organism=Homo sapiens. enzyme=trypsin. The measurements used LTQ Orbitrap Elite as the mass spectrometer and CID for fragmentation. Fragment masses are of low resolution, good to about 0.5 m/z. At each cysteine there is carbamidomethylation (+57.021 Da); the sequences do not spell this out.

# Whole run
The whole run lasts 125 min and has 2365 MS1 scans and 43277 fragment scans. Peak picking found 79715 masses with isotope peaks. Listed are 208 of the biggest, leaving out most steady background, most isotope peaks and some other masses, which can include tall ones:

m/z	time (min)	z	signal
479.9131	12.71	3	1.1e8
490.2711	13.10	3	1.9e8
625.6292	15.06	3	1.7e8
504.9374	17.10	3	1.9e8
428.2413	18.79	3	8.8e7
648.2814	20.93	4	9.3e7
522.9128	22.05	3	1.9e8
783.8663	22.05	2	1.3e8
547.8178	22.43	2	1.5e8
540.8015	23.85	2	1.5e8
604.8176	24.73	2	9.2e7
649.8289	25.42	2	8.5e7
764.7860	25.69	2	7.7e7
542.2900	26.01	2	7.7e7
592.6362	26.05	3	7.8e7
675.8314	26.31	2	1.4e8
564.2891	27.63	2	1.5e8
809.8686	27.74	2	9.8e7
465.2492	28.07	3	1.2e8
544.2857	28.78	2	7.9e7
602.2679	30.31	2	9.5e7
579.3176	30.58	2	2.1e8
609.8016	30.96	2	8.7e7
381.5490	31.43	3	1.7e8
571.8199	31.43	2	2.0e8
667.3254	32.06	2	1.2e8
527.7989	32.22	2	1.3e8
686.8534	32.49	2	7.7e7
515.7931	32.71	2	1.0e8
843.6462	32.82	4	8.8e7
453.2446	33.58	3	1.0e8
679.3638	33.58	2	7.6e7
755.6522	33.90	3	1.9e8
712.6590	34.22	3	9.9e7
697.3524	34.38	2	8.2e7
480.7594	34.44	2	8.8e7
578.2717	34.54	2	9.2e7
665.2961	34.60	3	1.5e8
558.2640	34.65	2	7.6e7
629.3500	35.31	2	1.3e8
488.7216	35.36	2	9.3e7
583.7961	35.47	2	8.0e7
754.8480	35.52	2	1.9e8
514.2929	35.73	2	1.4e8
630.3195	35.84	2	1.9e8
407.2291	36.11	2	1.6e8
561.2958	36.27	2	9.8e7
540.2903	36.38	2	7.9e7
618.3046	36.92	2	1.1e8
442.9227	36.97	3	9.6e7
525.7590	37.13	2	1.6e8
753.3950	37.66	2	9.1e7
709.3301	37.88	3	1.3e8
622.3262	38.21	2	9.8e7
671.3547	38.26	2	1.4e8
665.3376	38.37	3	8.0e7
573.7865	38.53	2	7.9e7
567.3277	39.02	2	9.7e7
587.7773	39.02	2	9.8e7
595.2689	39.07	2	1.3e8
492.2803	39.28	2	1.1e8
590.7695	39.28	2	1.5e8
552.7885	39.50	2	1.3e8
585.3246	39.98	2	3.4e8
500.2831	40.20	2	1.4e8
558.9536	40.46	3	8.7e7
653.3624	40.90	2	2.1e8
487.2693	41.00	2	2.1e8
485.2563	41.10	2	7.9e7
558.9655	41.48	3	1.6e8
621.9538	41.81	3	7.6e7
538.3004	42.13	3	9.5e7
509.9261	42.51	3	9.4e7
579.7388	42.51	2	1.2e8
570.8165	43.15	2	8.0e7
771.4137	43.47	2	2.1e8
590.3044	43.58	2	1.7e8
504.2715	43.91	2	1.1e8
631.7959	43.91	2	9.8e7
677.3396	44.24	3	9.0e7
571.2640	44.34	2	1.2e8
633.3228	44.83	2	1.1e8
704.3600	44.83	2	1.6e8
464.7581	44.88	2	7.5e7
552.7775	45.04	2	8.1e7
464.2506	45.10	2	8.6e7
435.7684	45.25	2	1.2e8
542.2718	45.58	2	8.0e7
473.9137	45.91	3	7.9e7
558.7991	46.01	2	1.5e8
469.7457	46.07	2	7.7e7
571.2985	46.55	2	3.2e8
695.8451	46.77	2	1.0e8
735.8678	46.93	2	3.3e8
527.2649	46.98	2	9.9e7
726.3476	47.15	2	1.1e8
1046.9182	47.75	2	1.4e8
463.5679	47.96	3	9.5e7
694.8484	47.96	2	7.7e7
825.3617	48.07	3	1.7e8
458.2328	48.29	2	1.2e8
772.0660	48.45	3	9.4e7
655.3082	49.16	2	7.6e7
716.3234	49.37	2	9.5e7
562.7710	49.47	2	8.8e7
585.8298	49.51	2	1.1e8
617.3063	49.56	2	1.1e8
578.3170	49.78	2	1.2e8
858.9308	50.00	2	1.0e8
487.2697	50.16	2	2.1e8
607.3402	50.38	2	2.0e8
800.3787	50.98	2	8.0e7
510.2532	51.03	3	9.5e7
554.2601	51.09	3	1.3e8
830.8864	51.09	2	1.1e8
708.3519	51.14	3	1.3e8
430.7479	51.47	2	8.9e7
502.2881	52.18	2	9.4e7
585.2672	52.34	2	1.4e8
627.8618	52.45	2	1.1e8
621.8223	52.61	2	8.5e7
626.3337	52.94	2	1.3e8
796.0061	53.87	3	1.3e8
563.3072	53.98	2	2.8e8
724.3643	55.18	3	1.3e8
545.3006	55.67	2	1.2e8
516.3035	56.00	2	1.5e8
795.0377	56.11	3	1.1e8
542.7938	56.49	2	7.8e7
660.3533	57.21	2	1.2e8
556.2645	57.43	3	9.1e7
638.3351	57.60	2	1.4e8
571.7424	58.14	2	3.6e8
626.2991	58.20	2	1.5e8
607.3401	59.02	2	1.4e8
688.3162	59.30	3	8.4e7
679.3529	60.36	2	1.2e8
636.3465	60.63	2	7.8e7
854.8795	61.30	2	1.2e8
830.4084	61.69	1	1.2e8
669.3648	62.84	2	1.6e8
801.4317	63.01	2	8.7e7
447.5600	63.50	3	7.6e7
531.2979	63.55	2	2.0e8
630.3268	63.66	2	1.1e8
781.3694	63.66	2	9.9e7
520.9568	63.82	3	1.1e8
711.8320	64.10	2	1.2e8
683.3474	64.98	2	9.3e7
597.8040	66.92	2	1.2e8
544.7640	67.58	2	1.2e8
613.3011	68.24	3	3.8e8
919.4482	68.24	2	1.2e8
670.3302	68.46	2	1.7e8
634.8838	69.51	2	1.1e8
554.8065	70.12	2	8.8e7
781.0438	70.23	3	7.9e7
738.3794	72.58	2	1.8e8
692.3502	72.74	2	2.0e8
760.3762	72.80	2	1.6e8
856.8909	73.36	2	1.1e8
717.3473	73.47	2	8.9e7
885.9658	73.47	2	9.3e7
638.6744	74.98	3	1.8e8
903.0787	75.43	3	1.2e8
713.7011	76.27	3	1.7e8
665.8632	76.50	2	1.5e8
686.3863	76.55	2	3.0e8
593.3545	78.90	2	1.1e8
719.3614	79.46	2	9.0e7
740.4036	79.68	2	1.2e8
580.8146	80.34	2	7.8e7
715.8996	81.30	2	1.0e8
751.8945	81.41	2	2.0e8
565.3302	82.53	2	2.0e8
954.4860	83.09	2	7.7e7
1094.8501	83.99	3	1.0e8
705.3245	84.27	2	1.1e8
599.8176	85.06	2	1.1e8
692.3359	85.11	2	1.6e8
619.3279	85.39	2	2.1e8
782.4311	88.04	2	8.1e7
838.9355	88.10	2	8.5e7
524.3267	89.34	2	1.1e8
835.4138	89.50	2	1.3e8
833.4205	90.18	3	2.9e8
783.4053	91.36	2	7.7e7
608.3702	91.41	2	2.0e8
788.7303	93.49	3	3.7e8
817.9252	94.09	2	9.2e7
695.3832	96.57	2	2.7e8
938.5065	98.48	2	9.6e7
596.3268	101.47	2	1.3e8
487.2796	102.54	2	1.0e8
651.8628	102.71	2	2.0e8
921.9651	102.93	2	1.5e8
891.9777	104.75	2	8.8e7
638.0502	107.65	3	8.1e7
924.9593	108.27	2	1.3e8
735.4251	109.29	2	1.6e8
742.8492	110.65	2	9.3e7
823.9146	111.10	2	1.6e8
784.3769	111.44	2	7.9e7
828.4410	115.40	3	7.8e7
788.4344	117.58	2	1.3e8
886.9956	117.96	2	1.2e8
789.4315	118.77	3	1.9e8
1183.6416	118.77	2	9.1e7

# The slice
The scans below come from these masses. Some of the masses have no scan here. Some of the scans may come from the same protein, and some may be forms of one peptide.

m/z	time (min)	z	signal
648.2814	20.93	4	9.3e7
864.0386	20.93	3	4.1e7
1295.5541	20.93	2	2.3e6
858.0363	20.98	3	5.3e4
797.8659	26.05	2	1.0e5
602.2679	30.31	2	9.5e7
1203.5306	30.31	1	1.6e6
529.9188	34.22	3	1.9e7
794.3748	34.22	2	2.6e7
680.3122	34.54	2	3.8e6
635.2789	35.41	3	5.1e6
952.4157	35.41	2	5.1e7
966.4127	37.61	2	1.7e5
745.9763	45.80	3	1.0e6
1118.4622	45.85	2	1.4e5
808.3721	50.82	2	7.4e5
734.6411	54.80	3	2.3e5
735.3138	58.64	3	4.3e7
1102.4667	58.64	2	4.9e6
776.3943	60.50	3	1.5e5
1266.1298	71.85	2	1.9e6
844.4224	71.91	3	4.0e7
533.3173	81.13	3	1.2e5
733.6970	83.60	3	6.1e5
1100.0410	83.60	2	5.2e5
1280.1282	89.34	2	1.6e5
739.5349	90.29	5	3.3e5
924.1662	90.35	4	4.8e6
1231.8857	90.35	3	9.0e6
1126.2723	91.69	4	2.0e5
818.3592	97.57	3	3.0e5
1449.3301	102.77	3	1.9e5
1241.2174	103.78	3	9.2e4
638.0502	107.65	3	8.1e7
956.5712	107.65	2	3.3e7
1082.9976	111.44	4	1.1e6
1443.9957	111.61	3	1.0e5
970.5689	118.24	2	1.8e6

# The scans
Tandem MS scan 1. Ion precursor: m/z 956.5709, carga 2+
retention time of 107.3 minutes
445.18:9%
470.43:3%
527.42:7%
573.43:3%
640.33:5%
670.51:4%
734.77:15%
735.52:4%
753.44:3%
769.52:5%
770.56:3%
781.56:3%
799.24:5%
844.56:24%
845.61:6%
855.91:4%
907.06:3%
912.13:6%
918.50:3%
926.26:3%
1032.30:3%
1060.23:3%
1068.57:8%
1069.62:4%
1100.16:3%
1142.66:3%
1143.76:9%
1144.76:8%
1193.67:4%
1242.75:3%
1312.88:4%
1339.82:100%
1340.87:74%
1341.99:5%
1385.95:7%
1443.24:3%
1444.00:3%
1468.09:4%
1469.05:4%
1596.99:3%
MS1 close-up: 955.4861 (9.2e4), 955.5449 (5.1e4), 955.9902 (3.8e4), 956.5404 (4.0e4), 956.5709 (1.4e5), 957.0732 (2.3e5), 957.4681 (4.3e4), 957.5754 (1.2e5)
Labelled peaks:
* 470.43 = y4
* 527.42 = y5 +G
* 640.33 = y6 +L
* 844.56 = y8 +GF
* 1143.76 = y10 +WL
* 1242.75 = y11 +V
* 1339.82 = y12 +P
* 1468.09 = y13 +K
* 734.77 = y13²⁺
* 1596.99 = y14 +E
* 799.24 = y14²⁺
* 445.18 = b4
* 573.43 = b5 +K
* 1068.57 = b9
* 1385.95 = b12 +GFL
* 845.61 = y8 M+1
* 1069.62 = b9 M+1
* 1340.87 = y12 M+1
* 1469.05 = y13 M+1
Putative IDs:
- TTIEKPVWLGFLGPIIK	99%

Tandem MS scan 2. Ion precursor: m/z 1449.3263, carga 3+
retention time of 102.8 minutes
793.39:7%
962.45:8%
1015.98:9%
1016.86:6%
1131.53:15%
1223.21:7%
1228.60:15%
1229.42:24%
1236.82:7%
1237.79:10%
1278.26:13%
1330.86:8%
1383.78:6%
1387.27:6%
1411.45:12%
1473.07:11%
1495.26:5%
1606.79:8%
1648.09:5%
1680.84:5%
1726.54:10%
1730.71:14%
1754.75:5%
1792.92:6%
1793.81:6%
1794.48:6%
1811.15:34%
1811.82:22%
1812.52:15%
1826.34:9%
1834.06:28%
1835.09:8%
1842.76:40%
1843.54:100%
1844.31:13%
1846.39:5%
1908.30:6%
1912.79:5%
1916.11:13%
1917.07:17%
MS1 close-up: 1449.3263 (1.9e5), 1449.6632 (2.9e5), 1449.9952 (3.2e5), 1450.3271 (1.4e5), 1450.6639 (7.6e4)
Labelled peaks:
* 793.39 = y7
* 1383.78 = y12
* 1015.98 = y18²⁺
* 1842.76 = y32²⁺
* 1916.11 = y33²⁺ +F
* 1473.07 = b26-H2O²⁺ or b26-NH3²⁺
Putative IDs:
- DTANLFPQTSLTLHM(ox)WPDTEGTFNVECLTTDHYTGGMK via the M+1 peak	40%
- DTANLFPQTSLTLHM(ox)WPDTEGTFN(deam)VECLTTDHYTGGMK	15%
- something else	45%
The extra dalton could be deamidation or an isotope peak.

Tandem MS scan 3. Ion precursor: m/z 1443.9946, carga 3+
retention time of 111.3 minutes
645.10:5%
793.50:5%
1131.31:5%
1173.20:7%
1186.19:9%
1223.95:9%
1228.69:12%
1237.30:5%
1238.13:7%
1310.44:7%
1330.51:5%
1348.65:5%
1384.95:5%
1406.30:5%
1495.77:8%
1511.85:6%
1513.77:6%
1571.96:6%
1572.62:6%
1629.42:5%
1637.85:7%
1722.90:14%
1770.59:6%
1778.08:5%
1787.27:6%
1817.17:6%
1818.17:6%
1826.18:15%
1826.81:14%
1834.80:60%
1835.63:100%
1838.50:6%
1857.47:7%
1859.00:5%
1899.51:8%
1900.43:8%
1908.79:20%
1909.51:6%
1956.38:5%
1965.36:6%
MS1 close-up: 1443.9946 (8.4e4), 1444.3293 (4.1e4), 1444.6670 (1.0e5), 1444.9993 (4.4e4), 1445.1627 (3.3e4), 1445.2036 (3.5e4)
Labelled peaks:
* 793.50 = y7
* 1330.51 = y23²⁺
* 1571.96 = y27²⁺
* 1834.80 = y32²⁺
* 1223.95 = y32³⁺
* 1908.79 = y33²⁺ +F
* 1965.36 = y34²⁺ +L
* 1310.44 = y34³⁺
* 1495.77 = y13-NH3
* 1228.69 = y22-H2O²⁺
* 1826.81 = y32-NH3²⁺
* 1899.51 = y33-H2O²⁺
Putative IDs:
- DTANLFPQTSLTLHMWPDTEGTFN(deam)VECLTTDHYTGGMK	50%
- DTANLFPQTSLTLHMWPDTEGTFNVECLTTDHYTGGMK via the M+1 peak	20%
- DTANLFPQ(deam)TSLTLHMWPDTEGTFNVECLTTDHYTGGMK	5%
- something else	25%

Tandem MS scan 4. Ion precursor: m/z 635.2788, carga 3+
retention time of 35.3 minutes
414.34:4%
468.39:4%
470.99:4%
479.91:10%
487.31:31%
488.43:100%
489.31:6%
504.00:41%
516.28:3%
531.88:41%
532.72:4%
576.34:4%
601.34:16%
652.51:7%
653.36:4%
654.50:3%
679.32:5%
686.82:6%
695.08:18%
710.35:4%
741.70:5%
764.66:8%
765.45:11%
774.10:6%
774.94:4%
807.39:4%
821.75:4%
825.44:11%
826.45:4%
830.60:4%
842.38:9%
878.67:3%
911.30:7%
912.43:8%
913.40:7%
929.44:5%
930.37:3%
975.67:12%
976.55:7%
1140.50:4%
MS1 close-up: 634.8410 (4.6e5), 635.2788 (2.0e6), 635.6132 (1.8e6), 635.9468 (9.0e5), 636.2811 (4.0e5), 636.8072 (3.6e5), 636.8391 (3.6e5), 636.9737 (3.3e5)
Labelled peaks:
* 487.31 = y4
* 601.34 = y5 +N
* 975.67 = y8 +PNY
* 488.43 = y8²⁺
* 531.88 = y9²⁺ +S
* 695.08 = y11²⁺ +YY
* 774.10 = y13²⁺ +GT
* 516.28 = b5
* 679.32 = b6 +Y
* 842.38 = b7 +Y
* 929.44 = b8 +S
* 1140.50 = b10 +PN
* 652.51 = b11²⁺ +Y
* 825.44 = b7-NH3
* 912.43 = b8-NH3
* 826.45 = b7-NH3 M+1
* 930.37 = b8 M+1
* 976.55 = y8 M+1
Putative IDs:
- NNEGTYYSPNYNPQSR	99%

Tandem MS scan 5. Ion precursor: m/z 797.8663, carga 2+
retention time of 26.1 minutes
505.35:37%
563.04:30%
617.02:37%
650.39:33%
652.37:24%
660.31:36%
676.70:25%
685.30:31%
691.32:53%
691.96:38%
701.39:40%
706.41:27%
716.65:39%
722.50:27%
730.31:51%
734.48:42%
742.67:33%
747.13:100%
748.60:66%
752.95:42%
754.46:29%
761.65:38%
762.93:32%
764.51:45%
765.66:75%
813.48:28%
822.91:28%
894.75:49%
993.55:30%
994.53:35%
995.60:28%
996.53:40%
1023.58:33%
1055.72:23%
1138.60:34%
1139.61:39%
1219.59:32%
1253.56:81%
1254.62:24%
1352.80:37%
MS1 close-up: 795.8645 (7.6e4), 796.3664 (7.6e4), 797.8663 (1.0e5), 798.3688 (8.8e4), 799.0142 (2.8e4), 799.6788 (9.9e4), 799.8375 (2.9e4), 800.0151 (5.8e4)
Labelled peaks:
* 505.35 = y4
* 765.66 = y6 +FI
* 1023.58 = y8 +EE
* 1138.60 = y9 +D
* 1253.56 = y10 +D
* 691.32 = y11²⁺ +K
* 748.60 = y12²⁺ +N
* 701.39 = b6
* 1219.59 = b10
* 813.48 = b7-NH3
* 1254.62 = y10 M+1
Putative IDs:
- VNKDDEEFIES(fo)NK	85%
- something else	15%

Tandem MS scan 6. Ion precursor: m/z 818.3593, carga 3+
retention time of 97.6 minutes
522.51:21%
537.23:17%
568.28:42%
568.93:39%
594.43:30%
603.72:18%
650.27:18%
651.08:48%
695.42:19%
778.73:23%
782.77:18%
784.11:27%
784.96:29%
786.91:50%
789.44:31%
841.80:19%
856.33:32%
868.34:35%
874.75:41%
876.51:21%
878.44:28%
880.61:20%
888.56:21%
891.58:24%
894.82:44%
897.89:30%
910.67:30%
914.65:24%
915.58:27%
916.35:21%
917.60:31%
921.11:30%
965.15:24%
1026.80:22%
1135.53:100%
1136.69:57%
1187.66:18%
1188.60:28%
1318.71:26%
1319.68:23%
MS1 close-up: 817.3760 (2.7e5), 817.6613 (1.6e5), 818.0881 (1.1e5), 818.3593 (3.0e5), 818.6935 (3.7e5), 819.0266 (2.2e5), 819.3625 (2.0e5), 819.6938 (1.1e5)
Labelled peaks:
* 650.27 = y5
* 868.34 = y7 +SM
* 1135.53 = y10 +PGL
* 568.28 = y10²⁺
* 603.72 = b11²⁺
* 1318.71 = b12 +L
* 1136.69 = y10 M+1
* 1319.68 = b12 M+1
Putative IDs:
- M(ox)YSVNGYTFGS(-h2o)LPGLSMCAEDR	15%
- M(ox)YSVNGYT(-h2o)FGSLPGLSMCAEDR	10%
- M(ox)YS(-h2o)VNGYTFGSLPGLSMCAEDR	10%
- something else	65%
The fragments leave the site open.

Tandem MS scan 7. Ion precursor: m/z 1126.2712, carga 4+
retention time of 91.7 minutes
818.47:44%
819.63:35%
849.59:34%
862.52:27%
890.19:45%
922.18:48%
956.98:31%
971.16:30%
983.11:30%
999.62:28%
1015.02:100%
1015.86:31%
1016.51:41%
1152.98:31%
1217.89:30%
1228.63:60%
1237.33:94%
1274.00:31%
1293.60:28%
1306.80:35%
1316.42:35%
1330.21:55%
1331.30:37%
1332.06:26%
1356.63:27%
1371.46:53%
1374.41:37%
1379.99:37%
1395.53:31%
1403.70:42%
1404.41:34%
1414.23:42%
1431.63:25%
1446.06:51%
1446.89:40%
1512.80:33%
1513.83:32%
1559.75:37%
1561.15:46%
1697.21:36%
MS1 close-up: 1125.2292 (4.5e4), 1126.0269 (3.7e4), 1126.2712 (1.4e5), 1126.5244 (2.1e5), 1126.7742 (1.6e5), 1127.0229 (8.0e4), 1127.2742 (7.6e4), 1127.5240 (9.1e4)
Labelled peaks:
* 1512.80 = y13
* 1237.33 = y22²⁺
* 1330.21 = y23²⁺ +W
* 1403.70 = y24²⁺ +M(ox)
* 818.47 = b7
* 922.18 = b16²⁺
* 1015.02 = b17²⁺ +W
* 1446.06 = b25²⁺
* 1559.75 = b27²⁺ +VE
* 1513.83 = y13 M+1
Putative IDs:
- RDTANLFPQTSLTLHM(ox)WPDTEGTFNVECLTTDHYTGGMK via the M+1 peak	60%
- something else	40%

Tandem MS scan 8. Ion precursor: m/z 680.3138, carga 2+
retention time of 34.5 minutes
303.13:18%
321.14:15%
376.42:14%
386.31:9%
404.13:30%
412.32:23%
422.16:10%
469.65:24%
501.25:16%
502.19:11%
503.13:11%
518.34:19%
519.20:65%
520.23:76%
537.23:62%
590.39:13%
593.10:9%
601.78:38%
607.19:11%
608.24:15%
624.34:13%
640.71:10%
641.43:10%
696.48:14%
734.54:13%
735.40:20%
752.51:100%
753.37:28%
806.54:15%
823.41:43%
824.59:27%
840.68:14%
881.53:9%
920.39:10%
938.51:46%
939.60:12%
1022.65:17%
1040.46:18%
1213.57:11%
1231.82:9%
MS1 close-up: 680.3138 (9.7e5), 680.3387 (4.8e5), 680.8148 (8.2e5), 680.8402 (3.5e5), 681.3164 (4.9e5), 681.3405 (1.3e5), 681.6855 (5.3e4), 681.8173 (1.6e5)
Labelled peaks:
* 518.34 = y4
* 752.51 = y6 +SF
* 823.41 = y7 +A
* 412.32 = y7²⁺
* 938.51 = y8 +D
* 520.23 = y9²⁺ +T
* 601.78 = y10²⁺ +Y
* 321.14 = b2 +(fo)-EY
* 422.16 = b3 +T
* 537.23 = b4 +D
* 608.24 = b5 +A
* 1213.57 = b10
* 501.25 = y4-NH3
* 735.40 = y6-NH3
* 303.13 = b2-H2O
* 404.13 = b3-H2O
* 519.20 = b4-H2O
* 1040.46 = b9-NH3
* 753.37 = y6 M+1
* 824.59 = y7 M+1
* 939.60 = y8 M+1
Putative IDs:
- (fo)-EYTDASFTNRK	90%

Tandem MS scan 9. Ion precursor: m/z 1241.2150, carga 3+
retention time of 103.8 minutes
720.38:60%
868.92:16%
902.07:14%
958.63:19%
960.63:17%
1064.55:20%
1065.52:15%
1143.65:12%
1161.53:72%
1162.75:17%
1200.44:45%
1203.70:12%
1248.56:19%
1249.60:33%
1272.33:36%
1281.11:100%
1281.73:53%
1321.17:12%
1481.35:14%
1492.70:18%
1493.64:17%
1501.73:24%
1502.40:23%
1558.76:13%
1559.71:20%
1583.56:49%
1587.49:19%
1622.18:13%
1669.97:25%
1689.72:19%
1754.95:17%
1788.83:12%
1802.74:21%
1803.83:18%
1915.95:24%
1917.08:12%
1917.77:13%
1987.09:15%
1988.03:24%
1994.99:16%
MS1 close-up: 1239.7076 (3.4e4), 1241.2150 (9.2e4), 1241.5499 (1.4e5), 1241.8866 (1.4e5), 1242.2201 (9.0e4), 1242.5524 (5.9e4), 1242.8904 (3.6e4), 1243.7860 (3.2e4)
Labelled peaks:
* 1064.55 = y10
* 1161.53 = y11 +P
* 1248.56 = y12 +S
* 960.63 = y18²⁺
* 1501.73 = y27²⁺
* 1583.56 = y28²⁺ +Y
* 720.38 = b6
* 1558.76 = b13
* 1689.72 = b14 +M
* 1802.74 = b15 +L
* 902.07 = b15²⁺
* 1915.95 = b16 +L
* 958.63 = b16²⁺
* 1987.09 = b17 +A
* 1281.11 = b22²⁺
* 1492.70 = y27-H2O²⁺
* 1272.33 = b22-H2O²⁺
* 1065.52 = y10 M+1
* 1803.83 = b15 M+1
* 1917.08 = b16 M+1
Putative IDs:
- (fo)-ADDKVYPGEQYTYMLLATEEQSPGEGDGNCVTR	35%
- something else	65%

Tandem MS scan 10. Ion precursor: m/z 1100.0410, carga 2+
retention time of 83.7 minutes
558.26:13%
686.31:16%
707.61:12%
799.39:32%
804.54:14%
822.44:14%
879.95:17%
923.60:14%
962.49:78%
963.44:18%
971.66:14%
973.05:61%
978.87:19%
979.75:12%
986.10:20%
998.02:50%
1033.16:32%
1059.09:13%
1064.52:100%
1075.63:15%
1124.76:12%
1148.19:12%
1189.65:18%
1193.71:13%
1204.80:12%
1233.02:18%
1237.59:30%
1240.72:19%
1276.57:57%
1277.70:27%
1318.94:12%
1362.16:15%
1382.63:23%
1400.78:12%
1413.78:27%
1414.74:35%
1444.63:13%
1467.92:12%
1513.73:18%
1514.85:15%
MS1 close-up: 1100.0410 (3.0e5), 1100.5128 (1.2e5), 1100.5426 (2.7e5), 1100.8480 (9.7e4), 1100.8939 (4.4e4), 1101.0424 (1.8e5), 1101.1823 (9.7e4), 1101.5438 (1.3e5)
Labelled peaks:
* 558.26 = y5
* 686.31 = y6 +Q
* 799.39 = y7 +L
* 962.49 = y8 +Y
* 1075.63 = y9 +I
* 1189.65 = y10 +N
* 1276.57 = y11 +S
* 1413.78 = y12 +H
* 707.61 = y12²⁺
* 822.44 = y14²⁺ +TE
* 879.95 = y15²⁺ +D
* 973.05 = y17²⁺ +SV
* 1237.59 = b11
* 1400.78 = b12 +Y
* 1513.73 = b13 +L
* 1382.63 = b12-H2O
* 963.44 = y8 M+1
* 1277.70 = y11 M+1
* 1514.85 = b13 M+1
Putative IDs:
- (fo)-LISVDTEHSNIYLQNGPDR	85%
- something else	15%

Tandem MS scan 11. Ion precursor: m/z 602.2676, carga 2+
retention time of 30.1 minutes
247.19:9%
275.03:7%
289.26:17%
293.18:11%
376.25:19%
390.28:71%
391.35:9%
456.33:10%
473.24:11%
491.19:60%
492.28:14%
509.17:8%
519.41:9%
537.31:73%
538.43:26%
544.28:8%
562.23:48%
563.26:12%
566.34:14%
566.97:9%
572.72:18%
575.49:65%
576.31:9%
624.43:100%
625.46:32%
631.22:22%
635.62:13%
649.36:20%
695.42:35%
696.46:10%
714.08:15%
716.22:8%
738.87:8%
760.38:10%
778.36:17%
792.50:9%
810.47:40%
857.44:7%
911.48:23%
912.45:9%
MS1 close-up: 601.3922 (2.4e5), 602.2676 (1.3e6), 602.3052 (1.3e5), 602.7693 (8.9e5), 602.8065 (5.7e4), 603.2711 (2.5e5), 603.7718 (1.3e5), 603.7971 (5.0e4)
Labelled peaks:
* 289.26 = y2 +NR
* 390.28 = y3 +T
* 537.31 = y4 +F
* 624.43 = y5 +S
* 695.42 = y6 +A
* 810.47 = y7 +D
* 911.48 = y8 +T
* 456.33 = y8²⁺
* 293.18 = b2 +EY
* 509.17 = b4 +TD
* 519.41 = y4-H2O
* 275.03 = b2-H2O
* 376.25 = b3-H2O
* 491.19 = b4-H2O
* 562.23 = b5-H2O
* 649.36 = b6-H2O
* 391.35 = y3 M+1
* 492.28 = b4-H2O M+1
* 538.43 = y4 M+1
* 563.26 = b5-H2O M+1
* 625.46 = y5 M+1
* 696.46 = y6 M+1
* 912.45 = y8 M+1
Putative IDs:
- EYTDASFTNR	99%

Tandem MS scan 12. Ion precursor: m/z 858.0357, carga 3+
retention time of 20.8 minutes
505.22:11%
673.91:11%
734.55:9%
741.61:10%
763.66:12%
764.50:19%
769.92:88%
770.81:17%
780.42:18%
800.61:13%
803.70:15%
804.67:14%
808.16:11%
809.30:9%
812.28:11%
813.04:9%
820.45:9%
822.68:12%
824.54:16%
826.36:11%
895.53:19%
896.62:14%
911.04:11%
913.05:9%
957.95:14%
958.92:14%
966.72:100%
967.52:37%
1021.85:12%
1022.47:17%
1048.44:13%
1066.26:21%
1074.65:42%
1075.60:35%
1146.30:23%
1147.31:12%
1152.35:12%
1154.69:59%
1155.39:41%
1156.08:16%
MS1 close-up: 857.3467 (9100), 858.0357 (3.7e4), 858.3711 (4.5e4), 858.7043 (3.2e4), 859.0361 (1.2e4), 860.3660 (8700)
Labelled peaks:
* 505.22 = y4
* 780.42 = y6 +FQ
* 895.53 = y7 +D
* 966.72 = y16²⁺
* 1074.65 = y18²⁺ +SE
* 1154.69 = y19²⁺ +C
* 824.54 = y20³⁺ +Y
* 896.62 = y7 M+1
Putative IDs:
- TYCSEPEKVDKD(-h2o)NEDFQESNR	15%
- TYCSEPEKVD(-h2o)KDNEDFQESNR	15%
- something else	70%
The fragments leave the site open.

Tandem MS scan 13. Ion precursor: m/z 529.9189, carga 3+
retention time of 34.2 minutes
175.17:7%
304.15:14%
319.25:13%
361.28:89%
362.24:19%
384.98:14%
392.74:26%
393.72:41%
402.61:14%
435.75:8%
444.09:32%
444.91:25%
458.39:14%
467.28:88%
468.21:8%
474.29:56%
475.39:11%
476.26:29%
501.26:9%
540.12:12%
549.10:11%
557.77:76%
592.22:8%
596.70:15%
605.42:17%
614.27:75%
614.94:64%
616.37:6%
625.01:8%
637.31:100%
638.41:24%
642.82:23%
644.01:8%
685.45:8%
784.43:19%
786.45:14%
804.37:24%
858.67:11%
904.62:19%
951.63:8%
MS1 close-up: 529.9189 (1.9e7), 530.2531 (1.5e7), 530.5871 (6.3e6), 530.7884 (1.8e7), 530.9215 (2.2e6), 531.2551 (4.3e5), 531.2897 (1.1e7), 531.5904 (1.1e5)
Labelled peaks:
* 175.17 = y1 +R
* 304.15 = y2 +E
* 361.28 = y3 +G
* 474.29 = y4 +L
* 637.31 = y5 +Y
* 319.25 = y5²⁺
* 784.43 = y6 +F
* 392.74 = y6²⁺
* 501.26 = b4
* 616.37 = b5 +D
* 804.37 = b7 +ST
* 402.61 = b7²⁺
* 951.63 = b8 +F
* 476.26 = b8²⁺
* 557.77 = b9²⁺ +Y
* 614.27 = b10²⁺ +L
* 642.82 = b11²⁺ +G
* 685.45 = b6-H2O
* 393.72 = b7-H2O²⁺
* 467.28 = b8-H2O²⁺
* 605.42 = b10-H2O²⁺
* 362.24 = y3 M+1
* 475.39 = y4 M+1
* 638.41 = y5 M+1
Putative IDs:
- RQSEDSTFYLGER	99%

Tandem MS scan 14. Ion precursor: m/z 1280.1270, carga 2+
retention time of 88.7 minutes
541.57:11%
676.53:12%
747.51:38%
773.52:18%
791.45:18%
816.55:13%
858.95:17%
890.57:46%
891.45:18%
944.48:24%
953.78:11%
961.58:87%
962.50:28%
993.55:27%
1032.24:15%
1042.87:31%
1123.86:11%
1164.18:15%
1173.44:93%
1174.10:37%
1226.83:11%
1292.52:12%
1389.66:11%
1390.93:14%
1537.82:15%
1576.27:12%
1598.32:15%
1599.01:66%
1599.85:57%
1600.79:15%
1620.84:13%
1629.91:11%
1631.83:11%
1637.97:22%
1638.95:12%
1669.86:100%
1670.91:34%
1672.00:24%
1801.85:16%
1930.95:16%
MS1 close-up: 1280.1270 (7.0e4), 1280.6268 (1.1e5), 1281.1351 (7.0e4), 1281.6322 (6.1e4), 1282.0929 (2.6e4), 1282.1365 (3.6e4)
Labelled peaks:
* 1599.01 = y13
* 1669.86 = y14 +A
* 953.78 = y16²⁺ +HV
* 1173.44 = y21²⁺
* 791.45 = b8
* 890.57 = b9 +V
* 961.58 = b10 +A
* 1389.66 = b14
* 1637.97 = b16 +FT
* 1164.18 = y21-H2O²⁺
* 773.52 = b8-H2O
* 891.45 = b9 M+1
* 962.50 = b10 M+1
* 1599.85 = y13 M+1
* 1638.95 = b16 M+1
* 1670.91 = y14 M+1
Putative IDs:
- (fo)-SVPPSASHVAPTETFTYEWTVPK	25%
- S(fo)VPPSASHVAPTETFTYEWTVPK	10%
- something else	65%
The fragments leave the site open.

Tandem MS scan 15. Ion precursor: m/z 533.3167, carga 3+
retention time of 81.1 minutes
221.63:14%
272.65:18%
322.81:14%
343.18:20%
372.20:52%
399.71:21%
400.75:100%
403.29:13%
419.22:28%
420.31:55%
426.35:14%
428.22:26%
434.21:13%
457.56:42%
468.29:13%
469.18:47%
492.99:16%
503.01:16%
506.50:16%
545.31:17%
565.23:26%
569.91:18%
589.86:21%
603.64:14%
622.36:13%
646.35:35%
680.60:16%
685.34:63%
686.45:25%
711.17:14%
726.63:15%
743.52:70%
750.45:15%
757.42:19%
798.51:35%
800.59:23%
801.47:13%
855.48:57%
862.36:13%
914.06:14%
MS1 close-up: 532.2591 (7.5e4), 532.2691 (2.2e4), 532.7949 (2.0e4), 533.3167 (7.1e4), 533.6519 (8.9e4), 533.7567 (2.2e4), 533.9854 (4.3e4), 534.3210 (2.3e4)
Labelled peaks:
* 420.31 = y3 +ICK
* 646.35 = y5 +LI
* 743.52 = y6 +P
* 372.20 = y6²⁺
* 800.59 = y7 +G
* 400.75 = y7²⁺
* 457.56 = y8²⁺ +I
* 685.34 = b7
* 343.18 = b7²⁺
* 798.51 = b8 +I
* 399.71 = b8²⁺
* 855.48 = b9 +G
* 589.86 = b12²⁺ +PLI
* 403.29 = y3-NH3
* 419.22 = b9-H2O²⁺
* 428.22 = b4 or b9²⁺
* 726.63 = b14²⁺ or y14-H2O²⁺
* 686.45 = b7 M+1
* 801.47 = y7 M+1
Putative IDs:
- KDIASGLIGPLIICK	99%

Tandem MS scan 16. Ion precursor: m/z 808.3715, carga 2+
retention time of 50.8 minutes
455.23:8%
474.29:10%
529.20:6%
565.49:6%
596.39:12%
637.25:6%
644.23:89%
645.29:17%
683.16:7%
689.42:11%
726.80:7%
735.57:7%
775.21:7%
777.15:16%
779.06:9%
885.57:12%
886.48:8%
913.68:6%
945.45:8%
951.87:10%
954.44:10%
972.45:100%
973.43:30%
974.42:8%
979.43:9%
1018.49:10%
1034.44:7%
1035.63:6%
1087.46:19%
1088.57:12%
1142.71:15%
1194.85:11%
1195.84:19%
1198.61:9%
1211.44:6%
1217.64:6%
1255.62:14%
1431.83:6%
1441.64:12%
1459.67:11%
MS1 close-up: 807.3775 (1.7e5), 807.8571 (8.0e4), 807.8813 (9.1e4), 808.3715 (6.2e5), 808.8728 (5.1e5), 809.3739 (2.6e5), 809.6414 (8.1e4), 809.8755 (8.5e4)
Against scan 13, the neutral mass is about 27.99 Da heavier. Recurring here: scan 13's y4 and y5. Shifted by that mass: scan 13's b4 to 529.20, b5 to 644.23, b8 to 979.43.
Labelled peaks:
* 474.29 = y4
* 637.25 = y5 +Y
* 885.57 = y7 +TF
* 972.45 = y8 +S
* 1087.46 = y9 +D
* 1431.83 = y12 +QSE
* 529.20 = b4
* 644.23 = b5 +D
* 979.43 = b8 +STF
* 1255.62 = b10 +YL
* 1441.64 = b12 +GE
* 954.44 = y8-H2O
* 1198.61 = y10-H2O
* 645.29 = b5 M+1
* 886.48 = y7 M+1
* 973.43 = y8 M+1
* 1088.57 = y9 M+1
Putative IDs:
- (fo)-RQSEDSTFYLGER	65%
- RQS(fo)EDSTFYLGER	15%
- something else	20%
The fragments leave the site open.

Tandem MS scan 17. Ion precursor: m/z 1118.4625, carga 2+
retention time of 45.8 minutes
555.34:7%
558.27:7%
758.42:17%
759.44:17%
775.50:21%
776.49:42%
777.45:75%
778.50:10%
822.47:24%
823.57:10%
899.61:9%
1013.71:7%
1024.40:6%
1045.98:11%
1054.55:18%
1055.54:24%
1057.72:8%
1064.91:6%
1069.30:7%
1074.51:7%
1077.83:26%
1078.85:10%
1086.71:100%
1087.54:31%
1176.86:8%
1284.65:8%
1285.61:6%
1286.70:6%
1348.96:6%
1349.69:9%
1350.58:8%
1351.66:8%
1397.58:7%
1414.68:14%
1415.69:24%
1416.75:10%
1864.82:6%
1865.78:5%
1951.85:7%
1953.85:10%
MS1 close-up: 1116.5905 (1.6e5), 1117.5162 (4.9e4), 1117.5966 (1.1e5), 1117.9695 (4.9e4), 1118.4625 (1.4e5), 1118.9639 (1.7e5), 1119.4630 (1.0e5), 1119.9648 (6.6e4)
Labelled peaks:
* 555.34 = y4
* 822.47 = y7 +PGL
* 1284.65 = y11
* 1415.69 = y12 +M
* 1864.82 = y16
* 1951.85 = y17 +S
* 558.27 = b9²⁺
* 1286.70 = b11 +GN
* 1414.68 = b12 +Q
* 823.57 = y7 M+1
* 1285.61 = y11 M+1
* 1416.75 = y12 M+1
* 1865.78 = y16 M+1
Putative IDs:
- M(ox)HSMNGFMYGNQPGLTM(ox)CK	95%

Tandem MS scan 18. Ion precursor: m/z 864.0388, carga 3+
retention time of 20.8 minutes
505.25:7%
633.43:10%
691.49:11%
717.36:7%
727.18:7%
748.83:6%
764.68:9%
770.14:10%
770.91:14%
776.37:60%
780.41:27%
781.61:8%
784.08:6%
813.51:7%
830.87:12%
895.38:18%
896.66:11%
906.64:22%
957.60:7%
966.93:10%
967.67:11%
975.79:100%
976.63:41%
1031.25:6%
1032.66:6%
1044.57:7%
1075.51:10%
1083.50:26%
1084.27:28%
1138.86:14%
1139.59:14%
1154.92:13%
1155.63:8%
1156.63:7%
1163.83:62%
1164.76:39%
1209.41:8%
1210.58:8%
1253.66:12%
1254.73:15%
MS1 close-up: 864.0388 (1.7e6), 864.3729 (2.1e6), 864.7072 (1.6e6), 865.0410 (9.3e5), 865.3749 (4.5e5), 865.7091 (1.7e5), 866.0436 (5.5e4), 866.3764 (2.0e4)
Labelled peaks:
* 505.25 = y4
* 633.43 = y5 +Q
* 780.41 = y6 +F
* 895.38 = y7 +D
* 1253.66 = y10 +DNE
* 691.49 = y11²⁺ +K
* 748.83 = y12²⁺ +D
* 975.79 = y16²⁺
* 1083.50 = y18²⁺ +SE
* 1163.83 = y19²⁺ +C
* 776.37 = y19³⁺
* 727.18 = b12²⁺
* 784.08 = b13²⁺ +N
* 1031.25 = y17-H2O²⁺
* 781.61 = y6 M+1
Putative IDs:
- TYCSEPEKVDKDNEDFQESNR	99%

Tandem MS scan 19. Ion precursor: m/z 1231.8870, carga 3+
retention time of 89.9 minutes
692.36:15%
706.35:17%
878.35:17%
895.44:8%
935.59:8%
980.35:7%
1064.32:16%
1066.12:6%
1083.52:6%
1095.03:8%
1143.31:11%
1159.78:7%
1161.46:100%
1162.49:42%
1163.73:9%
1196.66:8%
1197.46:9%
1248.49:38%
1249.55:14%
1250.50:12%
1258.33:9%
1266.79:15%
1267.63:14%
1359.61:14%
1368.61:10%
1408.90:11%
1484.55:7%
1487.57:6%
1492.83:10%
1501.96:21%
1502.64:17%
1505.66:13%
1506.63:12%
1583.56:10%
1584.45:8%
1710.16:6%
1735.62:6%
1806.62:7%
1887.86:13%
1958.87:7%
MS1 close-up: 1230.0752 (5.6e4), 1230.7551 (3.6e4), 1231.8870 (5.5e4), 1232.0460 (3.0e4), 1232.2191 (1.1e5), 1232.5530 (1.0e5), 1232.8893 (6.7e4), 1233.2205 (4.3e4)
Labelled peaks:
* 706.35 = y6
* 878.35 = y8 +GD
* 1064.32 = y10 +GE
* 1161.46 = y11 +P
* 1248.49 = y12 +S
* 1505.66 = y14 +EQ
* 1735.62 = y16 +TE
* 1806.62 = y17 +A
* 1501.96 = y27²⁺
* 1583.56 = y28²⁺ +Y
* 692.36 = b6
* 1887.86 = b16
* 1958.87 = b17 +A
* 980.35 = b17²⁺
* 1095.03 = b19²⁺ +TE
* 1159.78 = b20²⁺ +E
* 1408.90 = b25²⁺
* 1710.16 = b31²⁺
* 1487.57 = y14-H2O
* 1492.83 = y27-H2O²⁺
* 935.59 = b16-H2O²⁺
* 1258.33 = b22-H2O²⁺
* 1502.64 = a13
* 1162.49 = y11 M+1
* 1506.63 = y14 M+1
Putative IDs:
- ADDKVYPGEQYTYMLLATEEQSPGEGDGNCVTR	90%

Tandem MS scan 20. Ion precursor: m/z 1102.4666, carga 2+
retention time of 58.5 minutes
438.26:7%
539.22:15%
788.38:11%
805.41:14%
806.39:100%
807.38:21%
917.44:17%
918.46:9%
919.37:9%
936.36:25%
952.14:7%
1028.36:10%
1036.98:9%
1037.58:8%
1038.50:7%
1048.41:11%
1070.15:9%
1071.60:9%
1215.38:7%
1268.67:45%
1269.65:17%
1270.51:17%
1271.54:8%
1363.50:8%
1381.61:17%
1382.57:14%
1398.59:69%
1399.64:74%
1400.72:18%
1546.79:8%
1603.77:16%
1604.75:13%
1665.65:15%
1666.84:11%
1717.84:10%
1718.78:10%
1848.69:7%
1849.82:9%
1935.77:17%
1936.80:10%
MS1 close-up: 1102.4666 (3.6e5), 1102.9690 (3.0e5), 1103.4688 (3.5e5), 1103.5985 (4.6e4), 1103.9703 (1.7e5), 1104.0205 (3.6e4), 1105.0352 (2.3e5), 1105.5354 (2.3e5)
Labelled peaks:
* 438.26 = y3 +MCK
* 539.22 = y4 +T
* 806.39 = y7 +PGL
* 1048.41 = y9 +NQ
* 1268.67 = y11 +YG
* 1399.64 = y12 +M
* 1546.79 = y13 +F
* 1603.77 = y14 +G
* 1717.84 = y15 +N
* 1848.69 = y16 +M
* 1935.77 = y17 +S
* 1036.98 = y18²⁺ +H
* 805.41 = b7
* 936.36 = b8 +M
* 1270.51 = b11 +YGN
* 1398.59 = b12 +Q
* 1665.65 = b15 +PGL
* 917.44 = y8-NH3
* 788.38 = b7-NH3 or y7-H2O
* 1381.61 = y12-H2O or b12-NH3
* 807.38 = y7 M+1
* 918.46 = y8-NH3 M+1
* 1269.65 = y11 M+1
* 1271.54 = b11 M+1
* 1400.72 = y12 M+1
* 1604.75 = y14 M+1
* 1666.84 = b15 M+1
* 1718.78 = y15 M+1
* 1849.82 = y16 M+1
* 1936.80 = y17 M+1
Putative IDs:
- MHSMNGFMYGNQPGLTMCK	99%

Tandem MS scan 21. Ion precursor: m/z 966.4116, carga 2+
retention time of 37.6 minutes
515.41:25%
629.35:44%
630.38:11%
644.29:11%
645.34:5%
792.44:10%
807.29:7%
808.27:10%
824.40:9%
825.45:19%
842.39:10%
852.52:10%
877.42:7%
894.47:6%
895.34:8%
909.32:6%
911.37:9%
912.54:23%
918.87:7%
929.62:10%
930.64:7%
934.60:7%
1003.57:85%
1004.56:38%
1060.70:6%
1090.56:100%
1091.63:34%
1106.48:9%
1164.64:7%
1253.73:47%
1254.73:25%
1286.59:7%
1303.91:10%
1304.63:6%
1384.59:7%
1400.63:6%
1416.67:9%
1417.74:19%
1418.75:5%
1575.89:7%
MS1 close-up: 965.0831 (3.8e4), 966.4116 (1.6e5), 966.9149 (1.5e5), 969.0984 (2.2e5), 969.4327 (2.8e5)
Relative to scan 4, this peptide measures about 27.99 Da heavier. Shared peaks include that scan's b7 and b8. Moved by the same mass: scan 4's y4 to 515.41, y5 to 629.35, y8 to 1003.57.
Labelled peaks:
* 515.41 = y4
* 629.35 = y5 +N
* 792.44 = y6 +Y
* 1003.57 = y8 +PN
* 1090.56 = y9 +S
* 1253.73 = y10 +Y
* 1416.67 = y11 +Y
* 852.52 = y14²⁺ +EGT
* 842.39 = b7
* 929.62 = b8 +S
* 1417.74 = b12
* 824.40 = b7-H2O
* 825.45 = b7-NH3
* 911.37 = b8-H2O
* 912.54 = b8-NH3
* 1286.59 = b11-NH3
* 1400.63 = b12-NH3
* 630.38 = y5 M+1
* 1004.56 = y8 M+1
* 1091.63 = y9 M+1
* 1254.73 = y10 M+1
* 1418.75 = b12 M+1
Putative IDs:
- NNEGTYYSPNYNPQS(fo)R	85%
- something else	15%

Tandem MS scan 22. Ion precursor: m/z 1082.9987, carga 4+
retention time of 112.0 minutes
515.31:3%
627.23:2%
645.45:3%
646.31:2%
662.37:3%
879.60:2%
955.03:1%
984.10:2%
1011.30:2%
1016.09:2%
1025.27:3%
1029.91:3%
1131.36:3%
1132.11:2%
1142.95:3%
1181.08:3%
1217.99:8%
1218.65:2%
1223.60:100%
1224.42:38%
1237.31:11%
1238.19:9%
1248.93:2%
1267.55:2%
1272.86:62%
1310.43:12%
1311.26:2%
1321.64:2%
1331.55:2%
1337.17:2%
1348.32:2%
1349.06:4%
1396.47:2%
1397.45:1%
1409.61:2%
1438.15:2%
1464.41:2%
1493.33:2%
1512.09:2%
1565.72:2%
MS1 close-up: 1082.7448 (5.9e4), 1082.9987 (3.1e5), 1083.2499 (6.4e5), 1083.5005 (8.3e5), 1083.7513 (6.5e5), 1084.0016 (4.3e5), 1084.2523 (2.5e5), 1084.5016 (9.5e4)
Labelled peaks:
* 1223.60 = y11
* 1016.09 = y18²⁺
* 1131.36 = y20²⁺ +TE
* 1237.31 = y22²⁺ +PD
* 1464.41 = y25²⁺ +HMW
* 1310.43 = y34³⁺
* 515.31 = b5
* 662.37 = b6 +F
* 1224.42 = y11 M+1
Putative IDs:
- DTANLFPQTSLTLHMWPDTEGTFNVECLTTDHYTGGMK	90%

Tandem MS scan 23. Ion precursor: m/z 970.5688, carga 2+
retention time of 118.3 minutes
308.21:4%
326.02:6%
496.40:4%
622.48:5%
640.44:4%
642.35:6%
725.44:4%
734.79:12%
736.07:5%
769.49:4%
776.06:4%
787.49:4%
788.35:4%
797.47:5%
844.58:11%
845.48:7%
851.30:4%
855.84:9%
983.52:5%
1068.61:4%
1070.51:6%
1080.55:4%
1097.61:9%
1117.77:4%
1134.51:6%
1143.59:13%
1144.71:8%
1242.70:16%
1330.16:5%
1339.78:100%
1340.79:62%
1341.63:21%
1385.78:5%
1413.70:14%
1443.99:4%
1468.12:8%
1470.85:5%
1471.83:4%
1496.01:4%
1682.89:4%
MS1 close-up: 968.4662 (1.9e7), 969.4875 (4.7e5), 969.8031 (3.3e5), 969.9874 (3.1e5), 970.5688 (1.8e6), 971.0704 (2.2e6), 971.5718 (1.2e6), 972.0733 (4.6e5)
Compared with scan 1, this peptide measures about 28.00 Da heavier. The peaks in common include scan 1's y6, y8, y10, y11, y12, y13 and y13²⁺. Shifted by that mass: scan 1's b12 to 1413.70.
Labelled peaks:
* 640.44 = y6
* 787.49 = y7 +F
* 844.58 = y8 +G
* 1143.59 = y10 +WL
* 1242.70 = y11 +V
* 1339.78 = y12 +P
* 1468.12 = y13 +K
* 734.79 = y13²⁺
* 855.84 = y15²⁺ +IE
* 797.47 = b7
* 983.52 = b8 +W
* 1413.70 = b12
* 1470.85 = b13 +G
* 736.07 = b13²⁺
* 622.48 = y6-H2O
* 326.02 = b3-H2O
* 1068.61 = a9
* 1385.78 = a12
* 845.48 = y8 M+1
* 1144.71 = y10 M+1
* 1340.79 = y12 M+1
* 1471.83 = b13 M+1
Putative IDs:
- (fo)-TTIEKPVWLGFLGPIIK	75%
- TT(fo)IEKPVWLGFLGPIIK	5%
- T(fo)TIEKPVWLGFLGPIIK	5%
The fragments leave the site open.

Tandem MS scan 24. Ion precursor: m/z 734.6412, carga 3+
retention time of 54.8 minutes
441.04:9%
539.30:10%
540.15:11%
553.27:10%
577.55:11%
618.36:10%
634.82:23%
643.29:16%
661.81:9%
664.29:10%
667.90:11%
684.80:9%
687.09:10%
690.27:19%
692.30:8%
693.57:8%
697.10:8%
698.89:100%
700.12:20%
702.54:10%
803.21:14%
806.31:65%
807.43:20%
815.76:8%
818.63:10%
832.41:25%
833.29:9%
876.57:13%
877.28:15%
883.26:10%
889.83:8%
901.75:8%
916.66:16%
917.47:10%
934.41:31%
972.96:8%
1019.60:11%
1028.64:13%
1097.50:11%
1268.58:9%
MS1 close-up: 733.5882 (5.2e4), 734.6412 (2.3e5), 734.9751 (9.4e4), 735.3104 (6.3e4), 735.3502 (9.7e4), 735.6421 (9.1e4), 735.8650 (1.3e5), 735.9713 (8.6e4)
Labelled peaks:
* 539.30 = y4
* 806.31 = y7 +PGL
* 553.27 = y10²⁺ +GNQ
* 803.21 = b7
* 1097.50 = b9 +MY
* 698.89 = b12²⁺ +GNQ
* 832.41 = b15²⁺ +PGL
* 883.26 = b16²⁺ +T
* 1028.64 = b18²⁺ +MC
* 692.30 = y6-NH3
* 1019.60 = b18-H2O²⁺
* 634.82 = y11²⁺ or b11²⁺
* 934.41 = y8 or b8
* 1268.58 = y11 or b11
* 807.43 = y7 M+1
Putative IDs:
- MHS(-h2o)M(ox)NGFMYGNQPGLTMCK	40%
- M(ox)HS(-h2o)MNGFMYGNQPGLTMCK	40%
- something else	20%
The fragments leave the site open.

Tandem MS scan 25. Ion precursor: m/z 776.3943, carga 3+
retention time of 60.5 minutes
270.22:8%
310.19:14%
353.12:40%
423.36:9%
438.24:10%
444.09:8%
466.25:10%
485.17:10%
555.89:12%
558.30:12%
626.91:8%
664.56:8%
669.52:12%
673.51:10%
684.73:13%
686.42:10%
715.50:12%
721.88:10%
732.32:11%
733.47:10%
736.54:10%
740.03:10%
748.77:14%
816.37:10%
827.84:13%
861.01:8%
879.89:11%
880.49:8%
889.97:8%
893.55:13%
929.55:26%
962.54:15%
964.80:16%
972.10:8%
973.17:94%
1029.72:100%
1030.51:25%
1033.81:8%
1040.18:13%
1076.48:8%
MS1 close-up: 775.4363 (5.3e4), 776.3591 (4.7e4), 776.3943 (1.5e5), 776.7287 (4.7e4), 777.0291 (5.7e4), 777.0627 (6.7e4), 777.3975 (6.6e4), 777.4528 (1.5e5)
Relative to scan 10, the neutral mass is about 128.09 Da heavier. Recurring here: scan 10's y5, y6, y8, y15²⁺ and y17²⁺.
Labelled peaks:
* 444.09 = y4
* 558.30 = y5 +N
* 686.42 = y6 +Q
* 962.54 = y8 +YL
* 879.89 = y15²⁺
* 929.55 = y16²⁺ +V
* 973.17 = y17²⁺ +S
* 1029.72 = y18²⁺ +I
* 270.22 = b2 +(fo)-KL
* 626.91 = b11²⁺
Putative IDs:
- (fo)-KLISVDTEHSNIYLQNGPDR	70%
- K(fo)LISVDTEHSNIYLQNGPDR	10%
- something else	20%
The fragments leave the site open.

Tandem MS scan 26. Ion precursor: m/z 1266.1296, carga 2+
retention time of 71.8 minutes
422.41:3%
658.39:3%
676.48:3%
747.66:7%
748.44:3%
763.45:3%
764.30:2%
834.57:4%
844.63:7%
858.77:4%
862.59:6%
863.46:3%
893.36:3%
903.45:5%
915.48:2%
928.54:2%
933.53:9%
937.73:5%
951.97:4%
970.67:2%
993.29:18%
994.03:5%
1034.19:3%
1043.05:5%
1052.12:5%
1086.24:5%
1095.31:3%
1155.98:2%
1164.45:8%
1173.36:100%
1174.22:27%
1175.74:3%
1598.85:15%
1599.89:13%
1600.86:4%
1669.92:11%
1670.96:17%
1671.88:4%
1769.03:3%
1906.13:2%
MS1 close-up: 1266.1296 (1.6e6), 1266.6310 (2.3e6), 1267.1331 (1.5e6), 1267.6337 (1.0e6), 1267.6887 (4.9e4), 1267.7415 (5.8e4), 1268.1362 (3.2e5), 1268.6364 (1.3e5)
Labelled peaks:
* 1598.85 = y13
* 1669.92 = y14 +A
* 1769.03 = y15 +V
* 1906.13 = y16 +H
* 1173.36 = y21²⁺
* 763.45 = b8
* 862.59 = b9 +V
* 933.53 = b10 +A
* 1095.31 = b20²⁺
* 1164.45 = y21-H2O²⁺
* 844.63 = b9-H2O
* 915.48 = b10-H2O
* 834.57 = a9
* 863.46 = b9 M+1
* 1599.89 = y13 M+1
Putative IDs:
- SVPPSASHVAPTETFTYEWTVPK	90%

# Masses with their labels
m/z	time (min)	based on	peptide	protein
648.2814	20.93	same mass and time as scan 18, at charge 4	TYCSEPEKVDKDNEDFQESNR	CP
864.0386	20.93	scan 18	TYCSEPEKVDKDNEDFQESNR	CP
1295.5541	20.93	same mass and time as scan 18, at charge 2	TYCSEPEKVDKDNEDFQESNR	CP
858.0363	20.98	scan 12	TYCSEPEKVDKD(-h2o)NEDFQESNR (only a guess)	CP, if the peptide is right
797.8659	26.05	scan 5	VNKDDEEFIES(fo)NK	CP
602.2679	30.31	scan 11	EYTDASFTNR	CP
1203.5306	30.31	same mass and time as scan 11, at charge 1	EYTDASFTNR	CP
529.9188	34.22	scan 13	RQSEDSTFYLGER	CP
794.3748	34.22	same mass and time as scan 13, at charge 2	RQSEDSTFYLGER	CP
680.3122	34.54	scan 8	(fo)-EYTDASFTNRK	CP
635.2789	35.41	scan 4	NNEGTYYSPNYNPQSR	CP
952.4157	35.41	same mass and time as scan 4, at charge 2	NNEGTYYSPNYNPQSR	CP
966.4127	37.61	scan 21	NNEGTYYSPNYNPQS(fo)R	CP
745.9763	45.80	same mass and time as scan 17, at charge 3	M(ox)HSMNGFMYGNQPGLTM(ox)CK	CP
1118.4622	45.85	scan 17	M(ox)HSMNGFMYGNQPGLTM(ox)CK	CP
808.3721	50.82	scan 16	(fo)-RQSEDSTFYLGER (uncertain)	CP, if the peptide is right
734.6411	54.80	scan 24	MHS(-h2o)M(ox)NGFMYGNQPGLTMCK (only a guess)	CP, if the peptide is right
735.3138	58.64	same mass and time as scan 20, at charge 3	MHSMNGFMYGNQPGLTMCK	CP
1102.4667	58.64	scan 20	MHSMNGFMYGNQPGLTMCK	CP
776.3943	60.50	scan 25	(fo)-KLISVDTEHSNIYLQNGPDR (uncertain)	CP, if the peptide is right
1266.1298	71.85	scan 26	SVPPSASHVAPTETFTYEWTVPK	CP
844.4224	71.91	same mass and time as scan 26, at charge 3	SVPPSASHVAPTETFTYEWTVPK	CP
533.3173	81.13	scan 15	KDIASGLIGPLIICK	CP
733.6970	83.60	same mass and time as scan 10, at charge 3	(fo)-LISVDTEHSNIYLQNGPDR	CP
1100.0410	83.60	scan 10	(fo)-LISVDTEHSNIYLQNGPDR	CP
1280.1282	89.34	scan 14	(fo)-SVPPSASHVAPTETFTYEWTVPK (only a guess)	CP, if the peptide is right
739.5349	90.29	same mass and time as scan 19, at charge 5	ADDKVYPGEQYTYMLLATEEQSPGEGDGNCVTR	CP
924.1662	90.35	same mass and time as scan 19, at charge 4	ADDKVYPGEQYTYMLLATEEQSPGEGDGNCVTR	CP
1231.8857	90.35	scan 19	ADDKVYPGEQYTYMLLATEEQSPGEGDGNCVTR	CP
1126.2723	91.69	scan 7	RDTANLFPQTSLTLHM(ox)WPDTEGTFNVECLTTDHYTGGMK via the M+1 peak (uncertain)	CP, if the peptide is right
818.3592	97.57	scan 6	M(ox)YSVNGYTFGS(-h2o)LPGLSMCAEDR (only a guess)	CP, if the peptide is right
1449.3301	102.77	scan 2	DTANLFPQTSLTLHM(ox)WPDTEGTFNVECLTTDHYTGGMK via the M+1 peak (only a guess)	CP, if the peptide is right
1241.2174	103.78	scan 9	(fo)-ADDKVYPGEQYTYMLLATEEQSPGEGDGNCVTR (only a guess)	CP, if the peptide is right
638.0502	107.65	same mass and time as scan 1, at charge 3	TTIEKPVWLGFLGPIIK	CP
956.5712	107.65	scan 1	TTIEKPVWLGFLGPIIK	CP
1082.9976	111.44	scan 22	DTANLFPQTSLTLHMWPDTEGTFNVECLTTDHYTGGMK	CP
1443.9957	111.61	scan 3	DTANLFPQTSLTLHMWPDTEGTFN(deam)VECLTTDHYTGGMK (only a guess)	CP, if the peptide is right
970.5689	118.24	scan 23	(fo)-TTIEKPVWLGFLGPIIK (site uncertain)	CP

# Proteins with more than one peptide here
- Scans 1, 4, 5, 8, 10, 11, 13, 15, 17, 18, 19, 20, 21, 22, 23 and 26: 13 peptides of Ceruloplasmin (CP, P00450). These scans cover residues 44-62, 82-98, 145-177, 187-201, 238-258, 427-437, 485-523, 620-638, 673-710, 720-732 and 945-957 of its 1065 residues. Scans 2, 3, 6, 7, 9, 12, 14, 16, 24 and 25 may belong here too.